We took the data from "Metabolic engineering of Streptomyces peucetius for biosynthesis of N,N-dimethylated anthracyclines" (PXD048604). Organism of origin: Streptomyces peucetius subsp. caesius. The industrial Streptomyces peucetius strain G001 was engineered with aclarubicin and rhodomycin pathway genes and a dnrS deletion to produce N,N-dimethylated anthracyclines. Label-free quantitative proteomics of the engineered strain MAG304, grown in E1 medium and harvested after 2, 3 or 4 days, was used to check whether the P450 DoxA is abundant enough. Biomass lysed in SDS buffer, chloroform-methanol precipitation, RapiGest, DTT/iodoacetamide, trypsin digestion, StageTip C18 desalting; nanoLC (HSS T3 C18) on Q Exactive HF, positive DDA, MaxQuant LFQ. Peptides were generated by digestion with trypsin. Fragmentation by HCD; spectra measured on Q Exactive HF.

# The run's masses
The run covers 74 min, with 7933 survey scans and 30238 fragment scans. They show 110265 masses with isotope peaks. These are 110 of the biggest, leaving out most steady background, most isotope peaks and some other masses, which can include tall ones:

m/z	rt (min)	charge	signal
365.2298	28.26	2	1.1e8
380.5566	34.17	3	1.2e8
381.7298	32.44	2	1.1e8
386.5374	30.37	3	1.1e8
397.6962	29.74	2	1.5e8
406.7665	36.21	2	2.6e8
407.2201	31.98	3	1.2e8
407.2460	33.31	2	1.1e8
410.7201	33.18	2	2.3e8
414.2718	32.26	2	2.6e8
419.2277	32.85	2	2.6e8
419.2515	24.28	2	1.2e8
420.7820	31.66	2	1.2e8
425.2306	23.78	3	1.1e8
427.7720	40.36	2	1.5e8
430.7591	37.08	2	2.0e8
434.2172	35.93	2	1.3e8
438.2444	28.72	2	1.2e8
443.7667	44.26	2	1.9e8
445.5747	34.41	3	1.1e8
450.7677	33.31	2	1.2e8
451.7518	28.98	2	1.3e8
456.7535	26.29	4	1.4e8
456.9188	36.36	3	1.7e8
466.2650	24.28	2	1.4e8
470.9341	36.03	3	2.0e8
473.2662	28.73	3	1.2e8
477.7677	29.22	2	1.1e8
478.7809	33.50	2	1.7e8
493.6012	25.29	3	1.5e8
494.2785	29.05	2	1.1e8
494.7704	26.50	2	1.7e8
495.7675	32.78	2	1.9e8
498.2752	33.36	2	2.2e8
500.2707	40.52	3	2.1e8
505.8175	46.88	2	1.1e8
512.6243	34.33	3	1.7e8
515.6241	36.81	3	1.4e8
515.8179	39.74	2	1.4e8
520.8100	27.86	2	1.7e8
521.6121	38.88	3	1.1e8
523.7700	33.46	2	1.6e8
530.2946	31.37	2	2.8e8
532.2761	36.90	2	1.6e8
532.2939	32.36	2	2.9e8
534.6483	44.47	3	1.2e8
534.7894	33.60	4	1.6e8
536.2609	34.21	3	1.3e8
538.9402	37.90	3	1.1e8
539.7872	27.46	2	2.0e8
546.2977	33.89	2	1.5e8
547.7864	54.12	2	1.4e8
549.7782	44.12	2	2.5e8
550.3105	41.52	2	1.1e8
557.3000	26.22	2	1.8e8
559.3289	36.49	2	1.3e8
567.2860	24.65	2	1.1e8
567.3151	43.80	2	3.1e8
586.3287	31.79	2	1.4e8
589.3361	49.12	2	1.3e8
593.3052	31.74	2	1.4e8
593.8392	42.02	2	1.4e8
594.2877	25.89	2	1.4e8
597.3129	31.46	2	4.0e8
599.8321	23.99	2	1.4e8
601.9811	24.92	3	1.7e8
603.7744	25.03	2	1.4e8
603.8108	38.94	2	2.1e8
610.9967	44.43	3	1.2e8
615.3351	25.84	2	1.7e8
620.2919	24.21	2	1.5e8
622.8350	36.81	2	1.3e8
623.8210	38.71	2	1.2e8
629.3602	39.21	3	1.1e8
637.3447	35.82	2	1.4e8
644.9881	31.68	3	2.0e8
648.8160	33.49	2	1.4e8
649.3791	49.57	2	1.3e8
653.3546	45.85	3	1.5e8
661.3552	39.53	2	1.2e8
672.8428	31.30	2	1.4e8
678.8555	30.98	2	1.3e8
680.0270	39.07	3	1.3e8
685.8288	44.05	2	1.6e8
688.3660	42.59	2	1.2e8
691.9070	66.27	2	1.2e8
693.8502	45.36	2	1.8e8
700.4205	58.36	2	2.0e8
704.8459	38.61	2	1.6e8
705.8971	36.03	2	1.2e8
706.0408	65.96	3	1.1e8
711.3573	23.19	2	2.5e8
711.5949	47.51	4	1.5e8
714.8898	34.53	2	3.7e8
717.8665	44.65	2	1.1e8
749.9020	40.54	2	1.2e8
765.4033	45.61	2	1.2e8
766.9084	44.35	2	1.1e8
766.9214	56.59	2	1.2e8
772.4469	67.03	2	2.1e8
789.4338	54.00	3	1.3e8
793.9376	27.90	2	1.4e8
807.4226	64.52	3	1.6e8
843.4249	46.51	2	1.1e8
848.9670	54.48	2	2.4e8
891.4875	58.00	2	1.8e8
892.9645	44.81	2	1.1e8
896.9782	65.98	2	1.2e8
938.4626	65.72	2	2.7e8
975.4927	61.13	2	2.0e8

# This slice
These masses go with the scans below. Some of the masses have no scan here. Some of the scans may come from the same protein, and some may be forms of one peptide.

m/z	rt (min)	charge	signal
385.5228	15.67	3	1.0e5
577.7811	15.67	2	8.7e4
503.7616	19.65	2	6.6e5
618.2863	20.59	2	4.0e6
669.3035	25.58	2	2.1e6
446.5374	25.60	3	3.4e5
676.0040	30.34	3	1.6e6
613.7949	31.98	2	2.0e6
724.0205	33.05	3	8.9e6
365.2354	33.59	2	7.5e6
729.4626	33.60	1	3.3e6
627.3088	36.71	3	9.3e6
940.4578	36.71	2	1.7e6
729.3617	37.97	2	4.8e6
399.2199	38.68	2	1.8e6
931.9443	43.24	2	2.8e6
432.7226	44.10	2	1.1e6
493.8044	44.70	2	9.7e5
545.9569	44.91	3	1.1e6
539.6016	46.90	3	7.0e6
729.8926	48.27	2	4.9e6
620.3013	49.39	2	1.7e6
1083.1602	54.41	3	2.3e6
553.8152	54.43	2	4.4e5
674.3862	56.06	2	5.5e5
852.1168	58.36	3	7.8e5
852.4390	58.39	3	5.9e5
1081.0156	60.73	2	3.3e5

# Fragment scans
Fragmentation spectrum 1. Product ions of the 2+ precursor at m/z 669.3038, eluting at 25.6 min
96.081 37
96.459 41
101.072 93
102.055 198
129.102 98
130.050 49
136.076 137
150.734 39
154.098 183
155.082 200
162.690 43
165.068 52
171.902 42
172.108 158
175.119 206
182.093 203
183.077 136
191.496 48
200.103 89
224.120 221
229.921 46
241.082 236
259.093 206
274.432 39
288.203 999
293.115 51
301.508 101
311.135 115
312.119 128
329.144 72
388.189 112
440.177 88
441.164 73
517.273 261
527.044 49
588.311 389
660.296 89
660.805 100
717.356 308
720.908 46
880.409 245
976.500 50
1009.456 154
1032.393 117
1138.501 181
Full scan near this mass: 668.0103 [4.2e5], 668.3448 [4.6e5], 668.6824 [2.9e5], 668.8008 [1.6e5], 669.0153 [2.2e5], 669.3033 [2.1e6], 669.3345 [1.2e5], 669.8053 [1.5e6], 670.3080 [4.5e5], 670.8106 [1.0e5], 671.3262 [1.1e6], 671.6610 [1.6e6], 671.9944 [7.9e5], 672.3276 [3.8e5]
Marked peaks:
  175.119 y1
  288.203 y2
  517.273 y5
  588.311 y6
  717.356 y7
  880.409 y8
  1009.456 y9
  1138.501 y10
  200.103 b2
  329.144 b3
  182.093 b2-H2O
  183.077 b2-NH3
  311.135 b3-H2O
  312.119 b3-NH3
  440.177 b4-H2O
  441.164 b4-NH3
  1032.393 b10-H2O
  101.072 a1
  172.108 a2
  660.296 precursor-H2O++
  241.082 int. EE-H2O
  259.093 int. EE
  293.115 int. EY
  102.055 imm. E
  136.076 imm. Y
Potential peptides:
1. QAEEYEAGGDLR [99%]

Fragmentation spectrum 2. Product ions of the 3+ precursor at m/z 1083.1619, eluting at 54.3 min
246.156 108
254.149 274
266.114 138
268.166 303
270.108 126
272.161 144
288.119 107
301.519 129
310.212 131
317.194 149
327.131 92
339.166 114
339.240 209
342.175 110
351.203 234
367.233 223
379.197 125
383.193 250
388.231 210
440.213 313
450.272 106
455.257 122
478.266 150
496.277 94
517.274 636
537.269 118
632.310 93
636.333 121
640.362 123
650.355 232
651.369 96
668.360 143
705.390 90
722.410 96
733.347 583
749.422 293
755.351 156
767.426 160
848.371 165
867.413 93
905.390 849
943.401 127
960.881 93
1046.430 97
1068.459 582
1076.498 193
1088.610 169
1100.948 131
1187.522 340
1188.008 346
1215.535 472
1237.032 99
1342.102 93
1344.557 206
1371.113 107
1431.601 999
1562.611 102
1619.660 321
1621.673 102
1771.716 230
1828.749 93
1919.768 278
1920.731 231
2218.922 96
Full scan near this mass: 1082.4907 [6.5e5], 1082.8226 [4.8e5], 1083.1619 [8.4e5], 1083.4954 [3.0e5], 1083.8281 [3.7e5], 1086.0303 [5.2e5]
Marked peaks: -
Potential peptides: no reliable match

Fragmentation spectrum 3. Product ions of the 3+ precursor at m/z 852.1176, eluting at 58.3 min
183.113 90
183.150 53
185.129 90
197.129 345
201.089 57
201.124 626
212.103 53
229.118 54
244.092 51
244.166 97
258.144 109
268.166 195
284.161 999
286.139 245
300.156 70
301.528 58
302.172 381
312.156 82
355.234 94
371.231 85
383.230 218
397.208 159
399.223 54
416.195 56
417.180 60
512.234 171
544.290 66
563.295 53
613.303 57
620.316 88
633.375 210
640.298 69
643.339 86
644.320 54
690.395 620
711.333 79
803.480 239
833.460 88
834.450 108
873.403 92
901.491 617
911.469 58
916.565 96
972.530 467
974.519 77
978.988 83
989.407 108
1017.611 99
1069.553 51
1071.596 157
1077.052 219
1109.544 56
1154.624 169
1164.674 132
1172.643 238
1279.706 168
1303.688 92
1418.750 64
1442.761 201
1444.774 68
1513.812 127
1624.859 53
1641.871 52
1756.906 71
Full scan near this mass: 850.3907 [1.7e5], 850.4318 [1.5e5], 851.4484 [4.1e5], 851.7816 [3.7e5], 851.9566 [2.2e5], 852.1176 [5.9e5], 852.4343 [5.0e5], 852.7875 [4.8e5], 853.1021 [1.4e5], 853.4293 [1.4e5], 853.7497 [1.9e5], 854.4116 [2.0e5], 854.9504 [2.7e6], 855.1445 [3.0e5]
Marked peaks:
  633.375 y6
  690.395 y7
  803.480 y8
  916.565 y9
  1017.611 y10
  1164.674 y11
  1279.706 y12
  1442.761 y13
  1513.812 y14
  1641.871 y15
  1756.906 y16
  978.988 y18++
  1077.052 y20++
  201.124 b2
  302.172 b3
  183.113 b2-H2O
  284.161 b3-H2O
  383.230 b4-H2O
  197.129 int. VP
  201.089 int. AE
  212.103 int. GPG
  244.092 int. DQ
  268.166 int. PVA
  300.156 int. VAE
  397.208 int. PVAE
  512.234 int. PVAED
  640.298 int. PVAEDQ
Potential peptides:
1. TVTVPVAEDQAYDFTIIGPGGFKK as its M+1 isotope [99%]

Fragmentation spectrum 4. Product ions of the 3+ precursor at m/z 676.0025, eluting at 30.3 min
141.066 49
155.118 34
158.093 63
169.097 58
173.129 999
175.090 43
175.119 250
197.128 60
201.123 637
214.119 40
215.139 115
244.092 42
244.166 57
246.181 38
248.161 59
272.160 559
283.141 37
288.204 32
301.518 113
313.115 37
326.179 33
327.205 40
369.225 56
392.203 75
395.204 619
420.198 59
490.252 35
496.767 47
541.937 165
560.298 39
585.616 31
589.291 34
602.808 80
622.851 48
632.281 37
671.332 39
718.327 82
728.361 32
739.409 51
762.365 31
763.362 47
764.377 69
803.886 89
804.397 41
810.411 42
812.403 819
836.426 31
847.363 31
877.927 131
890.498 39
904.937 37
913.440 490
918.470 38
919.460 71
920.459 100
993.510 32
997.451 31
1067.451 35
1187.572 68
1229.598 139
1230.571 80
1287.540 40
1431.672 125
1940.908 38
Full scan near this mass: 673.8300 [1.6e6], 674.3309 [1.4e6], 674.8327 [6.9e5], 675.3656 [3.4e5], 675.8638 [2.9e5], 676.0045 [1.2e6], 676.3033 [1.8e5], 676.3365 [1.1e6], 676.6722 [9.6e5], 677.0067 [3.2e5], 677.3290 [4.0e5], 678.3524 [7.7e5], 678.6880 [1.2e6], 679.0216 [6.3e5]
Marked peaks:
  175.119 y1
  395.204 y3
  836.426 y8
  496.767 y9++
  602.808 y11++
  671.332 y12++
  728.361 y13++
  812.403 y15++
  877.927 y16++
  585.616 y16+++
  913.440 y17++
  201.123 b2
  272.160 b3
  158.093 y1-NH3
  1187.572 y11-NH3
  803.886 y15-NH3++
  904.937 y17-NH3++
  173.129 a2
  244.166 a3
  169.097 int. PA
  283.141 int. PAN
  327.205 int. VAGV
  420.198 int. PANH
  632.281 int. PANHPD
Potential peptides:
1. TVAMPANHPDRVAGVDYGR [99%]

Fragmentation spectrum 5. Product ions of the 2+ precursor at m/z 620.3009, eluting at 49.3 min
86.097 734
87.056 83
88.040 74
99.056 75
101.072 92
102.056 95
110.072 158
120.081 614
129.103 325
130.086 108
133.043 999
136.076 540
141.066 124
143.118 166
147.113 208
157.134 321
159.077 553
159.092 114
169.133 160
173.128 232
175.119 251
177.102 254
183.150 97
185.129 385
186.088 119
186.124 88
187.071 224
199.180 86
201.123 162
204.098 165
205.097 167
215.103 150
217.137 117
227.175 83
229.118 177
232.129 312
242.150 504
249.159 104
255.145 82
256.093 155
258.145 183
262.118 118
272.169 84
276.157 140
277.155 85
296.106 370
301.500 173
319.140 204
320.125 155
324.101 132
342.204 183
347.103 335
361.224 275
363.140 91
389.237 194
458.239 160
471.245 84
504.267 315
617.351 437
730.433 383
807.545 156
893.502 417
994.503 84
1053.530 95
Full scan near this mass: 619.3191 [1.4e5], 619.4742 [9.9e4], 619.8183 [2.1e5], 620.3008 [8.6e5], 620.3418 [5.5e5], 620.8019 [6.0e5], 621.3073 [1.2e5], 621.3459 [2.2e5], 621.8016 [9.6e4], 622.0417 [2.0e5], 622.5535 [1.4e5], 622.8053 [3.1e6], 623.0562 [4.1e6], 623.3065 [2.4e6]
Marked peaks:
  147.113 y1
  276.157 y2
  389.237 y3
  504.267 y4
  617.351 y5
  730.433 y6
  893.502 y7
  1053.530 y8
  187.071 b2
  347.103 b3
  129.103 y1-H2O
  130.086 y1-NH3
  258.145 y2-H2O
  88.040 a1
  159.077 a2
  342.204 int. ILD
  471.245 int. LDLE
  86.097 imm. L/I
  102.056 imm. E
  133.043 imm. C(cam)
  136.076 imm. Y
Potential peptides:
1. DAC(cam)YILDLEK [99%]

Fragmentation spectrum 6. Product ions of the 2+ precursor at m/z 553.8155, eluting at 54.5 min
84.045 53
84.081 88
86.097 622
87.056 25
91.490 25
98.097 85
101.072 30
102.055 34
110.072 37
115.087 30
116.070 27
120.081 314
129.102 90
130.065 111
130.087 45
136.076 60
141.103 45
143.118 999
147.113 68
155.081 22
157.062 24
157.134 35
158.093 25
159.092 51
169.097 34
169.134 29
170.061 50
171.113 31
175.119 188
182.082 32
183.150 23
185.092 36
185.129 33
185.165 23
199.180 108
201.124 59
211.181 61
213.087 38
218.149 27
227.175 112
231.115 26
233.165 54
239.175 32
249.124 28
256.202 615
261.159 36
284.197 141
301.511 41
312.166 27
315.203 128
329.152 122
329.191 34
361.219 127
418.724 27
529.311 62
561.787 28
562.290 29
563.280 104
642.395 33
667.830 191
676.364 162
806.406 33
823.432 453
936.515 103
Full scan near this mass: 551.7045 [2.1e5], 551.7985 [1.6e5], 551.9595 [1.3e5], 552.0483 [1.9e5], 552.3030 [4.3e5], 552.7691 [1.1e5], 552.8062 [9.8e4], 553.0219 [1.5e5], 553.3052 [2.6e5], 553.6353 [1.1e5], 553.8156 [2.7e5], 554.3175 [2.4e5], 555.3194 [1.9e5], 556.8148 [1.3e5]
Marked peaks:
  175.119 y1
  361.219 y3
  563.280 y5
  676.364 y6
  823.432 y7
  936.515 y8
  171.113 b1
  284.197 b2
  158.093 y1-NH3
  806.406 y7-NH3
  143.118 a1
  256.202 a2
  201.124 int. LS
  233.165 int. LF-CO
  261.159 int. LF
  86.097 imm. L/I
  120.081 imm. F
Potential peptides:
1. (cam)-LLFLSDSVR [85%]
2. another sequence or form [15%]

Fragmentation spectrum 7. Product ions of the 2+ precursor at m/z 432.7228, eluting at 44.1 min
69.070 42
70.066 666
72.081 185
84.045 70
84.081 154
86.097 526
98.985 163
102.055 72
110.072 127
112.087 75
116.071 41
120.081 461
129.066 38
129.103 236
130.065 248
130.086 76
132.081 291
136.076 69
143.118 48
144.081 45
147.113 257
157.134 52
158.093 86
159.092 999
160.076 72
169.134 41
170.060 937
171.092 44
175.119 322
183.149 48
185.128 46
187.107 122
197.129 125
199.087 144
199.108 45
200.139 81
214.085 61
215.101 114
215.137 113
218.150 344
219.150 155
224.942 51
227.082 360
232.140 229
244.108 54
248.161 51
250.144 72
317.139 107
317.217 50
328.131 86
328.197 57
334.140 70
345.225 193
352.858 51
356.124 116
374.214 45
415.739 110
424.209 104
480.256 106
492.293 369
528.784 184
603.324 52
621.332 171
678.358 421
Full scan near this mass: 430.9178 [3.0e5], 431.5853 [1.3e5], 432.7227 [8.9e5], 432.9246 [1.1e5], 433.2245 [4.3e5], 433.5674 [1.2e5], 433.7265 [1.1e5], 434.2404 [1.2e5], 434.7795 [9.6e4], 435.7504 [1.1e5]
Marked peaks:
  175.119 y1
  232.140 y2
  345.225 y3
  492.293 y4
  621.332 y5
  678.358 y6
  244.108 b2
  158.093 y1-NH3
  328.197 y3-NH3
  603.324 y5-H2O
  424.209 precursor-NH3++
  334.140 int. GEF
  84.045 imm. E-H2O
  86.097 imm. L/I
  102.055 imm. E
  112.087 imm. R-NH3
  120.081 imm. F
  159.092 imm. W
Potential peptides:
1. WGEFLGR [99%]

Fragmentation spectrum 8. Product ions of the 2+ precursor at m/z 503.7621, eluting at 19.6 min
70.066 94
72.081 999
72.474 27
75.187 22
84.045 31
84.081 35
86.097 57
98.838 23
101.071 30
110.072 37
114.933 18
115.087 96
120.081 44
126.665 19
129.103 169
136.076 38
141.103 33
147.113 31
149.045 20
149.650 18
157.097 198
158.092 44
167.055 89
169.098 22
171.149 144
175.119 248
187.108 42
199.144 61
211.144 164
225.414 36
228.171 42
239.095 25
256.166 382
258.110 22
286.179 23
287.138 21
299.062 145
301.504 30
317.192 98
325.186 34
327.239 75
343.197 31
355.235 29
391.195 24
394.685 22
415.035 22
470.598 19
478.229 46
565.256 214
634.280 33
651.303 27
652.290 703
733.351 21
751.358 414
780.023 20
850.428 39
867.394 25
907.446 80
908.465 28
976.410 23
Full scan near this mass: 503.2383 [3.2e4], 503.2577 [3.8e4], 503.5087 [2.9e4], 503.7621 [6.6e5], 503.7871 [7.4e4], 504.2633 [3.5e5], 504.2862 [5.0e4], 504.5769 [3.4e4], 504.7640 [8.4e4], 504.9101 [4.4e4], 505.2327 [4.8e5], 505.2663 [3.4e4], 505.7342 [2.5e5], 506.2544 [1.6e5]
Marked peaks:
  175.119 y1
  391.195 y3
  478.229 y4
  565.256 y5
  652.290 y6
  751.358 y7
  850.428 y8
  907.446 y9
  157.097 b2
  256.166 b3
  355.235 b4
  158.092 y1-NH3
  287.138 y2-NH3
  634.280 y6-H2O
  733.351 y7-H2O
  129.103 a2
  228.171 a3
  327.239 a4
  169.098 int. VS-H2O
  171.149 int. VV-CO
  187.108 int. VS
  199.144 int. VV
  343.197 int. GVVS
  72.081 imm. V
  84.045 imm. E-H2O
Potential peptides:
1. VGVVSSSSER [99%]

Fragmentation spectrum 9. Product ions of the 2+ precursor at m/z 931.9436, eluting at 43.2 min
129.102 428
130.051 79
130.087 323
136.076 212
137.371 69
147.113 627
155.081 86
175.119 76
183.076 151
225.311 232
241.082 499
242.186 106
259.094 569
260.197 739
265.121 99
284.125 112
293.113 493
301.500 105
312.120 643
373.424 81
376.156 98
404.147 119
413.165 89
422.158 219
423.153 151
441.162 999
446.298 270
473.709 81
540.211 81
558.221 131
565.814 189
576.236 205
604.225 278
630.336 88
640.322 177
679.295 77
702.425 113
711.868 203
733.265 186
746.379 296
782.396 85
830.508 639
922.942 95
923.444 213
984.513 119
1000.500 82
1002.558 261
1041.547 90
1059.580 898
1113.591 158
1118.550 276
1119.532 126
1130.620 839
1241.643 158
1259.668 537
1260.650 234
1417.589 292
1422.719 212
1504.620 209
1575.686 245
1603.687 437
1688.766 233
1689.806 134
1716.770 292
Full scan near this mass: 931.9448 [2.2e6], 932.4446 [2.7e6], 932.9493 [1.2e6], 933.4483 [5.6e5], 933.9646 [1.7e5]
Marked peaks:
  147.113 y1
  260.197 y2
  446.298 y4
  830.508 y7
  1002.558 y9
  1059.580 y10
  1130.620 y11
  565.814 y11++
  1259.668 y12
  630.336 y12++
  1422.719 y13
  711.868 y13++
  183.076 b2
  312.120 b3
  441.162 b4
  604.225 b5
  733.265 b6
  1417.589 b13
  1504.620 b14
  1603.687 b15
  1716.770 b16
  129.102 y1-H2O
  130.087 y1-NH3
  242.186 y2-H2O
  1113.591 y11-NH3
  1241.643 y12-H2O
  423.153 b4-H2O
  155.081 a2
  284.125 a3
  413.165 a4
  1575.686 a15
  922.942 precursor-H2O++
  241.082 int. EE-H2O
  259.094 int. EE
  265.121 int. EY-CO
  293.113 int. EY
  404.147 int. EEY-H2O
  422.158 int. EEY
  136.076 imm. Y
Potential peptides:
1. (pyro)-QAEEYEAGGDLRDSVLK [99%]

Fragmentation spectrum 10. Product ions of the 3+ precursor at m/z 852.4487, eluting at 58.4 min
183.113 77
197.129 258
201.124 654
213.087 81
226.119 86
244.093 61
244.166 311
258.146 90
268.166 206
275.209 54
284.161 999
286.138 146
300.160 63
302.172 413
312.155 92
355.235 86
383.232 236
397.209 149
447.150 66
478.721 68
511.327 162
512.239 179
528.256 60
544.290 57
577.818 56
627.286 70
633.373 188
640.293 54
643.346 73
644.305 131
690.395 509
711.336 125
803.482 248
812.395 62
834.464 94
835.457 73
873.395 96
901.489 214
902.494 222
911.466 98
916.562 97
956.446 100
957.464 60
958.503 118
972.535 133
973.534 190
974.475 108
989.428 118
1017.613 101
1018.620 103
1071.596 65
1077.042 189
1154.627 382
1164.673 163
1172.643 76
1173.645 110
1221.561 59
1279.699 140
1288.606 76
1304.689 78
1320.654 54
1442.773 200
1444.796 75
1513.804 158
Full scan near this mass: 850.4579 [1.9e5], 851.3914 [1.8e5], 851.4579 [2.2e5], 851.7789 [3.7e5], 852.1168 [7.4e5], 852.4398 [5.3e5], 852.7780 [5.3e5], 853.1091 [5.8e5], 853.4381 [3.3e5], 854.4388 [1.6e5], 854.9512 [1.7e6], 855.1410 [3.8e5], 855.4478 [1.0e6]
Marked peaks:
  275.209 y2
  633.373 y6
  690.395 y7
  803.482 y8
  916.562 y9
  1017.613 y10
  1164.673 y11
  1279.699 y12
  1442.773 y13
  1513.804 y14
  1077.042 y20++
  201.124 b2
  302.172 b3
  183.113 b2-H2O
  284.161 b3-H2O
  383.232 b4-H2O
  197.129 int. VP
  244.093 int. DQ
  268.166 int. PVA
  397.209 int. PVAE
  512.239 int. PVAED
  640.293 int. PVAEDQ
  1018.620 y10 M+1
Potential peptides:
1. TVTVPVAEDQAYDFTIIGPGGFKK as its M+2 isotope [99%]

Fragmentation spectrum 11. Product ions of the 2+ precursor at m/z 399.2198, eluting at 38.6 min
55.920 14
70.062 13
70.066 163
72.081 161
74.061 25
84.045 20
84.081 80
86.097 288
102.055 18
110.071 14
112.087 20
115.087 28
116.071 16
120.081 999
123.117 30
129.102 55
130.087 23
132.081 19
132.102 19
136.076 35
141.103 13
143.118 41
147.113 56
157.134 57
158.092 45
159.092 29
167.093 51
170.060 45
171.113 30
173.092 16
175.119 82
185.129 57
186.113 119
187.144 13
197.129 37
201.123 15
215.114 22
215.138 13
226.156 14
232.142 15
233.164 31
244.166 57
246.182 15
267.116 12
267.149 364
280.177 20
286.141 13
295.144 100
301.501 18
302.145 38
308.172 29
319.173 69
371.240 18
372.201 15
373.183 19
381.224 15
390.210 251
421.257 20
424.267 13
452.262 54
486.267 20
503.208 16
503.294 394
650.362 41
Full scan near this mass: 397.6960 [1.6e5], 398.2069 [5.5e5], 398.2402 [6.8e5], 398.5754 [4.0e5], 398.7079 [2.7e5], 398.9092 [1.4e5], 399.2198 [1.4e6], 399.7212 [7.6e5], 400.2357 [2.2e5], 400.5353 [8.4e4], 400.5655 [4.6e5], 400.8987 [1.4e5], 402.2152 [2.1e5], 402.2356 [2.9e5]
Marked peaks:
  175.119 y1
  232.142 y2
  319.173 y3
  390.210 y4
  503.294 y5
  650.362 y6
  295.144 b2
  158.092 y1-NH3
  215.114 y2-NH3
  302.145 y3-NH3
  372.201 y4-H2O
  373.183 y4-NH3
  486.267 y5-NH3
  267.149 a2
  157.134 int. LA-CO
  185.129 int. LA
  86.097 imm. L/I
  112.087 imm. R-NH3
  120.081 imm. F
Potential peptides:
1. FFLASGR [95%]

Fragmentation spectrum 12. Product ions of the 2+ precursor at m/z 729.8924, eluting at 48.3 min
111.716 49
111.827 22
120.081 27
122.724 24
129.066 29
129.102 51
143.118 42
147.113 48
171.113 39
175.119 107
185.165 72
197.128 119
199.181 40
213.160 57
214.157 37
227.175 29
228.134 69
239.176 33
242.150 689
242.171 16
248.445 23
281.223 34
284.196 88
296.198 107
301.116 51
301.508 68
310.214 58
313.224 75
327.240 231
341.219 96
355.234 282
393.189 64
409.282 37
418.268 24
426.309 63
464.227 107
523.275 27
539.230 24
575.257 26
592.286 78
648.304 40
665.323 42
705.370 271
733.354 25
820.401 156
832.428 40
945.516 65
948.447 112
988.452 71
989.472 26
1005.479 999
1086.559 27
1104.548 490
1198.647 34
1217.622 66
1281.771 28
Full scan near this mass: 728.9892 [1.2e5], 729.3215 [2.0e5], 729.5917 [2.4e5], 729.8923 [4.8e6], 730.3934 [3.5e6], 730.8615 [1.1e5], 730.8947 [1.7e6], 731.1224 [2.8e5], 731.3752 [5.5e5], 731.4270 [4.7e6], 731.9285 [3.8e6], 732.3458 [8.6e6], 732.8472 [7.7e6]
Marked peaks:
  175.119 y1
  393.189 y3
  464.227 y4
  592.286 y5
  705.370 y6
  820.401 y7
  948.447 y8
  1005.479 y9
  1104.548 y10
  1217.622 y11
  129.066 b2
  242.150 b3
  355.234 b4
  575.257 y5-NH3
  988.452 y9-NH3
  214.157 a3
  327.240 a4
  143.118 int. GL-CO
  171.113 int. GL
  185.165 int. LV-CO
  199.181 int. LL-CO
  213.160 int. LV
  227.175 int. LL
  284.196 int. GLL
  301.116 int. GQD
Potential peptides:
1. AGLLVGQDLQASMR [99%]

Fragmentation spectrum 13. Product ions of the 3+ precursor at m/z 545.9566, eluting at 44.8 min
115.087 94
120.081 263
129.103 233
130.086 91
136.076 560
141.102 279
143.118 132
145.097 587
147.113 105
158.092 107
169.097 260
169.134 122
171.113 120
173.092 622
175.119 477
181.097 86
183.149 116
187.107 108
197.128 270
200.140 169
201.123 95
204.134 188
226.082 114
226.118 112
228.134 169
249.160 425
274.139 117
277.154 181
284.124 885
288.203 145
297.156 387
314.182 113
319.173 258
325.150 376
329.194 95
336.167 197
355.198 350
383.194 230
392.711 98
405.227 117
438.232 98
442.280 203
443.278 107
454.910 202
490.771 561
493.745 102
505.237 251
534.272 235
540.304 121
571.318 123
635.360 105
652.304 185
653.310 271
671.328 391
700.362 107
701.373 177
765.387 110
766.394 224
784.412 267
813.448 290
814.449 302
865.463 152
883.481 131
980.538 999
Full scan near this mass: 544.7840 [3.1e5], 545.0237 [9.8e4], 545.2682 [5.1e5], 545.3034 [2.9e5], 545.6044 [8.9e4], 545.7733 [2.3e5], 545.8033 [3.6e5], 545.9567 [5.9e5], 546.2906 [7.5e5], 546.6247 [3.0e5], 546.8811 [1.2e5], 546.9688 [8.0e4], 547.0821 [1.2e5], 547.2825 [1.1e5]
Marked peaks:
  175.119 y1
  405.227 y3
  534.272 y4
  671.328 y5
  336.167 y5++
  784.412 y6
  392.711 y6++
  883.481 y7
  980.538 y8
  490.771 y8++
  540.304 y9++
  454.910 y12+++
  173.092 b2
  274.139 b3
  158.092 y1-NH3
  653.310 y5-H2O
  766.394 y6-H2O
  865.463 y7-H2O
  145.097 a2
  284.124 int. PAD
  383.194 int. PADV
Potential peptides:
1. TATPADVPVIHEMVR [99%]

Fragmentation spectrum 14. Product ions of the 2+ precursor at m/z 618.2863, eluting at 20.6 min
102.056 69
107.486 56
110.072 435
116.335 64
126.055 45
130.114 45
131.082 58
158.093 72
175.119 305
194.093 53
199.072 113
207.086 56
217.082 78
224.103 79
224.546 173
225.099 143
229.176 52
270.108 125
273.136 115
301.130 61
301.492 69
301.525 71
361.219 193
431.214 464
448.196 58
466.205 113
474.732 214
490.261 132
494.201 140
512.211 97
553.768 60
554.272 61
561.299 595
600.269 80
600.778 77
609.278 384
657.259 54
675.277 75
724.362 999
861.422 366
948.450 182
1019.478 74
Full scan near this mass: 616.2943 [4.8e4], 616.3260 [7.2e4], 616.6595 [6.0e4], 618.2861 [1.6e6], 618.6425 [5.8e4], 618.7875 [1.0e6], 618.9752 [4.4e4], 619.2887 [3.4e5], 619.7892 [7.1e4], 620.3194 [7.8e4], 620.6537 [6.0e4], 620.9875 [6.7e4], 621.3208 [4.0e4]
Marked peaks: -
Potential peptides: no confident match

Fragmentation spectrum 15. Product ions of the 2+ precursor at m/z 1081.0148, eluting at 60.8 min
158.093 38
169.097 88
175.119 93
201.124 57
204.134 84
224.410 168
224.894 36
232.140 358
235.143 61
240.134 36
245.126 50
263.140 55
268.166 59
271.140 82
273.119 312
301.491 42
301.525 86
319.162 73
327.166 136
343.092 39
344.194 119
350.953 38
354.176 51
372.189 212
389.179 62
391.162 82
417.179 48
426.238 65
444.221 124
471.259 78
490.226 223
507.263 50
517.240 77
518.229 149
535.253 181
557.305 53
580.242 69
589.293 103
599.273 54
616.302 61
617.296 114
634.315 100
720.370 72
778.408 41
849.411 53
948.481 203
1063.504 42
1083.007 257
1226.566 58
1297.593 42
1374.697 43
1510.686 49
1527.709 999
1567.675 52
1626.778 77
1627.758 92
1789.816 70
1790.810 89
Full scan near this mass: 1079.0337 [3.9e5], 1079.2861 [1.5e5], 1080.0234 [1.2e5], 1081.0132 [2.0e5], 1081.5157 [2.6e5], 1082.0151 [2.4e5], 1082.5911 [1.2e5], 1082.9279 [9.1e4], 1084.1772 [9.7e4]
Marked peaks:
  175.119 y1
  232.140 y2
  444.221 y4
  557.305 y5
  720.370 y6
  849.411 y7
  948.481 y8
  1063.504 y9
  1226.566 y10
  1527.709 y13
  1626.778 y14
  273.119 b3
  372.189 b4
  535.253 b5
  634.315 b6
  158.093 y1-NH3
  1510.686 y13-NH3
  354.176 b4-H2O
  517.240 b5-H2O
  518.229 b5-NH3
  616.302 b6-H2O
  617.296 b6-NH3
  245.126 a3
  344.194 a4
  235.143 int. VY-CO
  263.140 int. VY
  271.140 int. GNV
  580.242 int. PGFYD
Potential peptides:
1. TGNVYVPGFYDVEYLPDGR [99%]

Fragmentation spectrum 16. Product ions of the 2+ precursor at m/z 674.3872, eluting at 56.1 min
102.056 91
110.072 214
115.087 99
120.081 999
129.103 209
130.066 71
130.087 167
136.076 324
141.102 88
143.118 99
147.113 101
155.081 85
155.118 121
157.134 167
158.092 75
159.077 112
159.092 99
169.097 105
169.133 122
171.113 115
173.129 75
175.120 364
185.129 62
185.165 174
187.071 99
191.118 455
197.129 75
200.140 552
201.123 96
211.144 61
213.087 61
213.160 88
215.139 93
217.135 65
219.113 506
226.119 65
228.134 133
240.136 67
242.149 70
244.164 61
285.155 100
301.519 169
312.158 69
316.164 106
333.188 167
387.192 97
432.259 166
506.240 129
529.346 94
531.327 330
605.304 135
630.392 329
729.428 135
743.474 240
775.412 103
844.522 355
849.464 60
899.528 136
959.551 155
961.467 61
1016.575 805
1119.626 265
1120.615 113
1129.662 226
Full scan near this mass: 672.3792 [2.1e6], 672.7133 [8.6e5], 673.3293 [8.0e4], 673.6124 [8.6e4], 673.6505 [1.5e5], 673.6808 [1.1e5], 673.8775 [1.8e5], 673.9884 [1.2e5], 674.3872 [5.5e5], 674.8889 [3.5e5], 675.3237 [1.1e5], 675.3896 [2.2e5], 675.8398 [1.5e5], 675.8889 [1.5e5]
Marked peaks:
  175.120 y1
  333.188 y3
  432.259 y4
  531.327 y5
  630.392 y6
  743.474 y7
  844.522 y8
  959.551 y9
  1016.575 y10
  1129.662 y11
  219.113 b2
  605.304 b6
  158.092 y1-NH3
  316.164 y3-NH3
  191.118 a2
  143.118 int. IG-CO
  157.134 int. AI-CO
  159.077 int. GT
  171.113 int. IG
  185.129 int. AI
  185.165 int. LV-CO
  197.129 int. TL-H2O
  213.160 int. LV
  215.139 int. TL
  242.149 int. AIG
  120.081 imm. F
Potential peptides:
1. FAIGDTLVVVGTR [99%]

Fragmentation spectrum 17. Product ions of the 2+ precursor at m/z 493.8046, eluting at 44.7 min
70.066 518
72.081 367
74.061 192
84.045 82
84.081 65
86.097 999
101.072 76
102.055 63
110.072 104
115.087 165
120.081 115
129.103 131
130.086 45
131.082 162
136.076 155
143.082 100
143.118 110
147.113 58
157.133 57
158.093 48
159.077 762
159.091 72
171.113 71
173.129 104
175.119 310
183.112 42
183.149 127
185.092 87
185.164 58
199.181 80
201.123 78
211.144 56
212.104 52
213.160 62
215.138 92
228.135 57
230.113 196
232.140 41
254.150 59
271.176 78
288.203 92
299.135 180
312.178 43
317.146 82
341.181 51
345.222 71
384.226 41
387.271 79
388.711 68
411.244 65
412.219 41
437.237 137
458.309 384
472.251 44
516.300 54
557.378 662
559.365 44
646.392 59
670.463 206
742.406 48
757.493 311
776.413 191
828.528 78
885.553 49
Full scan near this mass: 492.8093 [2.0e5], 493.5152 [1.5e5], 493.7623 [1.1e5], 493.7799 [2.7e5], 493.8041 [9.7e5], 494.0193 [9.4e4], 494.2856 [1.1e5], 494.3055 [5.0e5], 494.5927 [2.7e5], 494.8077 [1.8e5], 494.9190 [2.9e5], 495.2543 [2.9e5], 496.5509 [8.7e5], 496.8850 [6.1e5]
Marked peaks:
  175.119 y1
  288.203 y2
  387.271 y3
  458.309 y4
  557.378 y5
  670.463 y6
  757.493 y7
  828.528 y8
  885.553 y9
  159.077 b2
  230.113 b3
  317.146 b4
  158.093 y1-NH3
  271.176 y2-NH3
  212.104 b3-H2O
  299.135 b4-H2O
  412.219 b5-H2O
  74.061 a1
  131.082 a2
  143.118 int. VA-CO
  171.113 int. VA
  173.129 int. SI-CO
  183.112 int. SI-H2O
  185.164 int. IV-CO
  201.123 int. SI
  213.160 int. IV
  72.081 imm. V
  86.097 imm. L/I
Potential peptides:
1. TGASIVAVLR [99%]

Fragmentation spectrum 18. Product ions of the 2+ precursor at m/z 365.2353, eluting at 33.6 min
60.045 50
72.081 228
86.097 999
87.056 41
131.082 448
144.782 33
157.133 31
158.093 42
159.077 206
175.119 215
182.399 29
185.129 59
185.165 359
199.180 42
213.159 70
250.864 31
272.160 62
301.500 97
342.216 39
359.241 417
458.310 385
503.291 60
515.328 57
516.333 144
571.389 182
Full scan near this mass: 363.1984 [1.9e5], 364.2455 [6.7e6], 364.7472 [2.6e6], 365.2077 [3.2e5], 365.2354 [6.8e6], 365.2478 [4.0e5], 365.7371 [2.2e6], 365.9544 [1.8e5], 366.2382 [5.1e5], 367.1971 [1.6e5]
Marked peaks:
  175.119 y1
  359.241 y3
  458.310 y4
  571.389 y5
  159.077 b2
  272.160 b3
  158.093 y1-NH3
  342.216 y3-NH3
  60.045 a1
  131.082 a2
  157.133 int. AL-CO
  185.129 int. AL
  185.165 int. LV-CO
  213.159 int. LV
  72.081 imm. V
  86.097 imm. L/I
Potential peptides:
1. SALVALR [95%]

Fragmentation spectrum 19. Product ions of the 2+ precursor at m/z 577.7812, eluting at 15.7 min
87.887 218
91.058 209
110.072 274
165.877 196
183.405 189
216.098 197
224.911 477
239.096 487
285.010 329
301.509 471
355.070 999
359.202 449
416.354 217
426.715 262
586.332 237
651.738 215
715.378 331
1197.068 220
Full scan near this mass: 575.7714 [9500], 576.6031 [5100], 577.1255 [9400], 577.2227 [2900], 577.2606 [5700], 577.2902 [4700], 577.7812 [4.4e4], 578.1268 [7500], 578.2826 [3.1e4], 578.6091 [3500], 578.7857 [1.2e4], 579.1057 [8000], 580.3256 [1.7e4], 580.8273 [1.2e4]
Marked peaks:
  359.202 y3
  586.332 y5
  715.378 y6
  426.715 y7++
  216.098 b2
  110.072 imm. H
Potential peptides:
1. TNSHEQVPSR [99%]

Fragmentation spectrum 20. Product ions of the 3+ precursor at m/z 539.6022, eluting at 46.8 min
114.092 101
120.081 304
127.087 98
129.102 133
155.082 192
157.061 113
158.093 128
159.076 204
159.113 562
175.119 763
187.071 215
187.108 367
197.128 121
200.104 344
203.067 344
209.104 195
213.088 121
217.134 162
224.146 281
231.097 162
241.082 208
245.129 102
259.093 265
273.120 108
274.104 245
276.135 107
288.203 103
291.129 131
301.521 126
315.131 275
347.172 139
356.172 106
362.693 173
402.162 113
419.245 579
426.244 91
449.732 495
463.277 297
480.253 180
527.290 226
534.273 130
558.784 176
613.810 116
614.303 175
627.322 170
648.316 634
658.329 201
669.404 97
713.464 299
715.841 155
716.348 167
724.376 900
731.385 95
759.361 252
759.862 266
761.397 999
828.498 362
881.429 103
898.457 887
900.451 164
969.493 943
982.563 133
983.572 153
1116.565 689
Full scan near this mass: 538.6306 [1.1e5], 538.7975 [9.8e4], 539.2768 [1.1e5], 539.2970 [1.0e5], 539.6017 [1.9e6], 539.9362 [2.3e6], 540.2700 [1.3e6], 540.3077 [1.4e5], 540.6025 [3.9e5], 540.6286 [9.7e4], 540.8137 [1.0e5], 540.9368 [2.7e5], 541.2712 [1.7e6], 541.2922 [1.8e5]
Marked peaks:
  175.119 y1
  288.203 y2
  419.245 y3
  534.273 y4
  648.316 y5
  761.397 y6
  898.457 y7
  449.732 y7++
  1116.565 y9
  558.784 y9++
  658.329 y11++
  715.841 y12++
  759.361 y13++
  187.108 b2
  158.093 y1-NH3
  881.429 y7-NH3
  613.810 y10-H2O++
  614.303 y10-NH3++
  159.113 a2
  159.076 int. DA-CO
  187.071 int. DA
  200.104 int. AQ
  203.067 int. SD
  209.104 int. AH
  274.104 int. SDA
  276.135 int. QF
  315.131 int. DAQ
  347.172 int. AQF
  356.172 int. FAH
  402.162 int. SDAQ
  120.081 imm. F
  716.348 y12++ M+1
  759.862 y13++ M+1
Potential peptides:
1. VSDAQFAHLNDMLR [99%]

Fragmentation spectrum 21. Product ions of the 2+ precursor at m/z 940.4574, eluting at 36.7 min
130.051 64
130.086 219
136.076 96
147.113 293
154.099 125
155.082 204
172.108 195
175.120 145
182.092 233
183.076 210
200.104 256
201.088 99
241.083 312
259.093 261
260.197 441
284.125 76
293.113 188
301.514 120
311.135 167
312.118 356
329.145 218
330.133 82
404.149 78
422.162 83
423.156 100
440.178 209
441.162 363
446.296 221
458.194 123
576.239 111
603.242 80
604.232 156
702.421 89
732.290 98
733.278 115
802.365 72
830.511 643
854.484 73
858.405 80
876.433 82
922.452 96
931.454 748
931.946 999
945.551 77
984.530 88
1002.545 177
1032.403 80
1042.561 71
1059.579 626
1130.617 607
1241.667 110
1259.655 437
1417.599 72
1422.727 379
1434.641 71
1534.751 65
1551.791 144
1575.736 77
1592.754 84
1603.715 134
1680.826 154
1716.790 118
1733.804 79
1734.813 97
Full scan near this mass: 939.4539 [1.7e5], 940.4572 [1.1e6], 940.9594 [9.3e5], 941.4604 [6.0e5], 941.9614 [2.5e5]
Relative to scan 9, this peptide measures about 17.03 Da heavier. Recurring here: scan 9's y2, y4, y7, y9, y10, y11, y12 and y13. Shifted by that mass: scan 9's b2 to 200.104, b3 to 329.145, b4 to 458.194, b13 to 1434.641, b16 to 1733.804.
Marked peaks:
  147.113 y1
  260.197 y2
  446.296 y4
  830.511 y7
  945.551 y8
  1002.545 y9
  1059.579 y10
  1130.617 y11
  1259.655 y12
  1422.727 y13
  1551.791 y14
  1680.826 y15
  876.433 y16++
  200.104 b2
  329.145 b3
  458.194 b4
  1434.641 b13
  1733.804 b16
  130.086 y1-NH3
  984.530 y9-H2O
  1042.561 y10-NH3
  1241.667 y12-H2O
  1534.751 y14-NH3
  1734.813 y16-NH3
  182.092 b2-H2O
  183.076 b2-NH3
  311.135 b3-H2O
  312.118 b3-NH3
  440.178 b4-H2O
  441.162 b4-NH3
  603.242 b5-H2O
  604.232 b5-NH3
  732.290 b6-H2O
  733.278 b6-NH3
  1032.403 b10-H2O
  1417.599 b13-NH3
  1603.715 b15-NH3
  1716.790 b16-NH3
  858.405 b16-H2O++
  172.108 a2
  931.454 precursor-H2O++
  931.946 precursor-NH3++
  201.088 int. AE
  241.083 int. EE-H2O
  259.093 int. EE
  293.113 int. EY
  330.133 int. AEE
  136.076 imm. Y
Potential peptides:
1. QAEEYEAGGDLRDSVLK [99%]

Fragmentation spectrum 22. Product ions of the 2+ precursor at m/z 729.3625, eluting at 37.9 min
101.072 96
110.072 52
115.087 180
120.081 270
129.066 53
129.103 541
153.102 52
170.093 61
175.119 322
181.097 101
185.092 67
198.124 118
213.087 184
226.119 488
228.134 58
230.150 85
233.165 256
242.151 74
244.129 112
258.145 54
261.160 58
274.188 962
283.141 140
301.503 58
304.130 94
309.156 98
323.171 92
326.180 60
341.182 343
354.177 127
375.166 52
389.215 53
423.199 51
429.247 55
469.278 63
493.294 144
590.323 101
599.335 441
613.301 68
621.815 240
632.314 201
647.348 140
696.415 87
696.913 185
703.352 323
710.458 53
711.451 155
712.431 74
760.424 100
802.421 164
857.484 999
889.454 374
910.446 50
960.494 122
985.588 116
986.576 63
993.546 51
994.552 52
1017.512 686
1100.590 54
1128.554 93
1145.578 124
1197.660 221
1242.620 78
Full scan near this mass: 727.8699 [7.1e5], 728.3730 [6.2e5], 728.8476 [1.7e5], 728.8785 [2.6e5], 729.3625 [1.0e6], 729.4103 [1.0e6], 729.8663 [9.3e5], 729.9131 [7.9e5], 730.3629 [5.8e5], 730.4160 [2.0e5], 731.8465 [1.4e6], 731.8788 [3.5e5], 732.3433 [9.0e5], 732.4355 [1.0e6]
Marked peaks:
  175.119 y1
  274.188 y2
  389.215 y3
  632.314 y5
  703.352 y6
  802.421 y7
  889.454 y8
  960.494 y9
  1017.512 y10
  1145.578 y11
  1242.620 y12
  621.815 y12++
  1128.554 y11-NH3
  613.301 y12-NH3++
  423.199 b5-H2O
  228.134 int. VAG
  258.145 int. ASV
  283.141 int. PQG
  354.177 int. PQGA
  101.072 imm. Q
Potential peptides:
1. GGTPQGASVAGWDVR [99%]

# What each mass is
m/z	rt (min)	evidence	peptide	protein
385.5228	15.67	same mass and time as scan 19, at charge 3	TNSHEQVPSR	M48 family metallopeptidase (A0ABY6I8A6)
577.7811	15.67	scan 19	TNSHEQVPSR	M48 family metallopeptidase (A0ABY6I8A6)
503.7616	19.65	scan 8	VGVVSSSSER	-
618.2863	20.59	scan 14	unknown	-
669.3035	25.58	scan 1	QAEEYEAGGDLR	M48 family metallopeptidase (A0ABY6I8A6)
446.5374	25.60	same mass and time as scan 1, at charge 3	QAEEYEAGGDLR	M48 family metallopeptidase (A0ABY6I8A6)
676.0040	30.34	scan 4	TVAMPANHPDRVAGVDYGR	-
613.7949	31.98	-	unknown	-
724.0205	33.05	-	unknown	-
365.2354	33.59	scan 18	SALVALR	M48 family metallopeptidase (A0ABY6I8A6)
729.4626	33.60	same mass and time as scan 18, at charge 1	SALVALR	M48 family metallopeptidase (A0ABY6I8A6)
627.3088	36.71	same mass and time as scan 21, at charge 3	QAEEYEAGGDLRDSVLK	M48 family metallopeptidase (A0ABY6I8A6)
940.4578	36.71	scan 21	QAEEYEAGGDLRDSVLK	M48 family metallopeptidase (A0ABY6I8A6)
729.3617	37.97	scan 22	GGTPQGASVAGWDVR	-
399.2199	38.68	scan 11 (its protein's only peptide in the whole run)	FFLASGR	PQQ-like beta-propeller repeat protein (A0ABY6I6F0) (rests on one peptide)
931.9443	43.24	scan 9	(pyro)-QAEEYEAGGDLRDSVLK	M48 family metallopeptidase (A0ABY6I8A6)
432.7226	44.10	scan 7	WGEFLGR	-
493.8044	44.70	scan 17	TGASIVAVLR	Potassium transporter TrkA (A0ABY6IH31)
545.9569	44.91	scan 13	TATPADVPVIHEMVR	-
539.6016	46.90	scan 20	VSDAQFAHLNDMLR	M48 family metallopeptidase (A0ABY6I8A6)
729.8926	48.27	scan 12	AGLLVGQDLQASMR	M48 family metallopeptidase (A0ABY6I8A6)
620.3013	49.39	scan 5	DAC(cam)YILDLEK	M48 family metallopeptidase (A0ABY6I8A6)
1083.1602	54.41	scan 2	unknown	-
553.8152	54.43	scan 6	(cam)-LLFLSDSVR	M48 family metallopeptidase (A0ABY6I8A6)
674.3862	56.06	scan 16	FAIGDTLVVVGTR	Potassium transporter TrkA (A0ABY6IH31)
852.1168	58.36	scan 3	TVTVPVAEDQAYDFTIIGPGGFKK as its M+1 isotope	-
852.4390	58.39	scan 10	TVTVPVAEDQAYDFTIIGPGGFKK as its M+2 isotope	-
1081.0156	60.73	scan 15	TGNVYVPGFYDVEYLPDGR	-

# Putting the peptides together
- Scans 1, 5, 6, 9, 12, 18, 19, 20 and 21: 8 peptides of M48 family metallopeptidase (OGH68_11715, A0ABY6I8A6). These scans cover residues 2-11, 31-37, 60-92, 194-207 and 229-245 of its 366 residues.
- Scans 16 and 17: 2 peptides of Potassium transporter TrkA (OGH68_29695, A0ABY6IH31). These scans cover residues 113-122 and 136-148 of its 161 residues.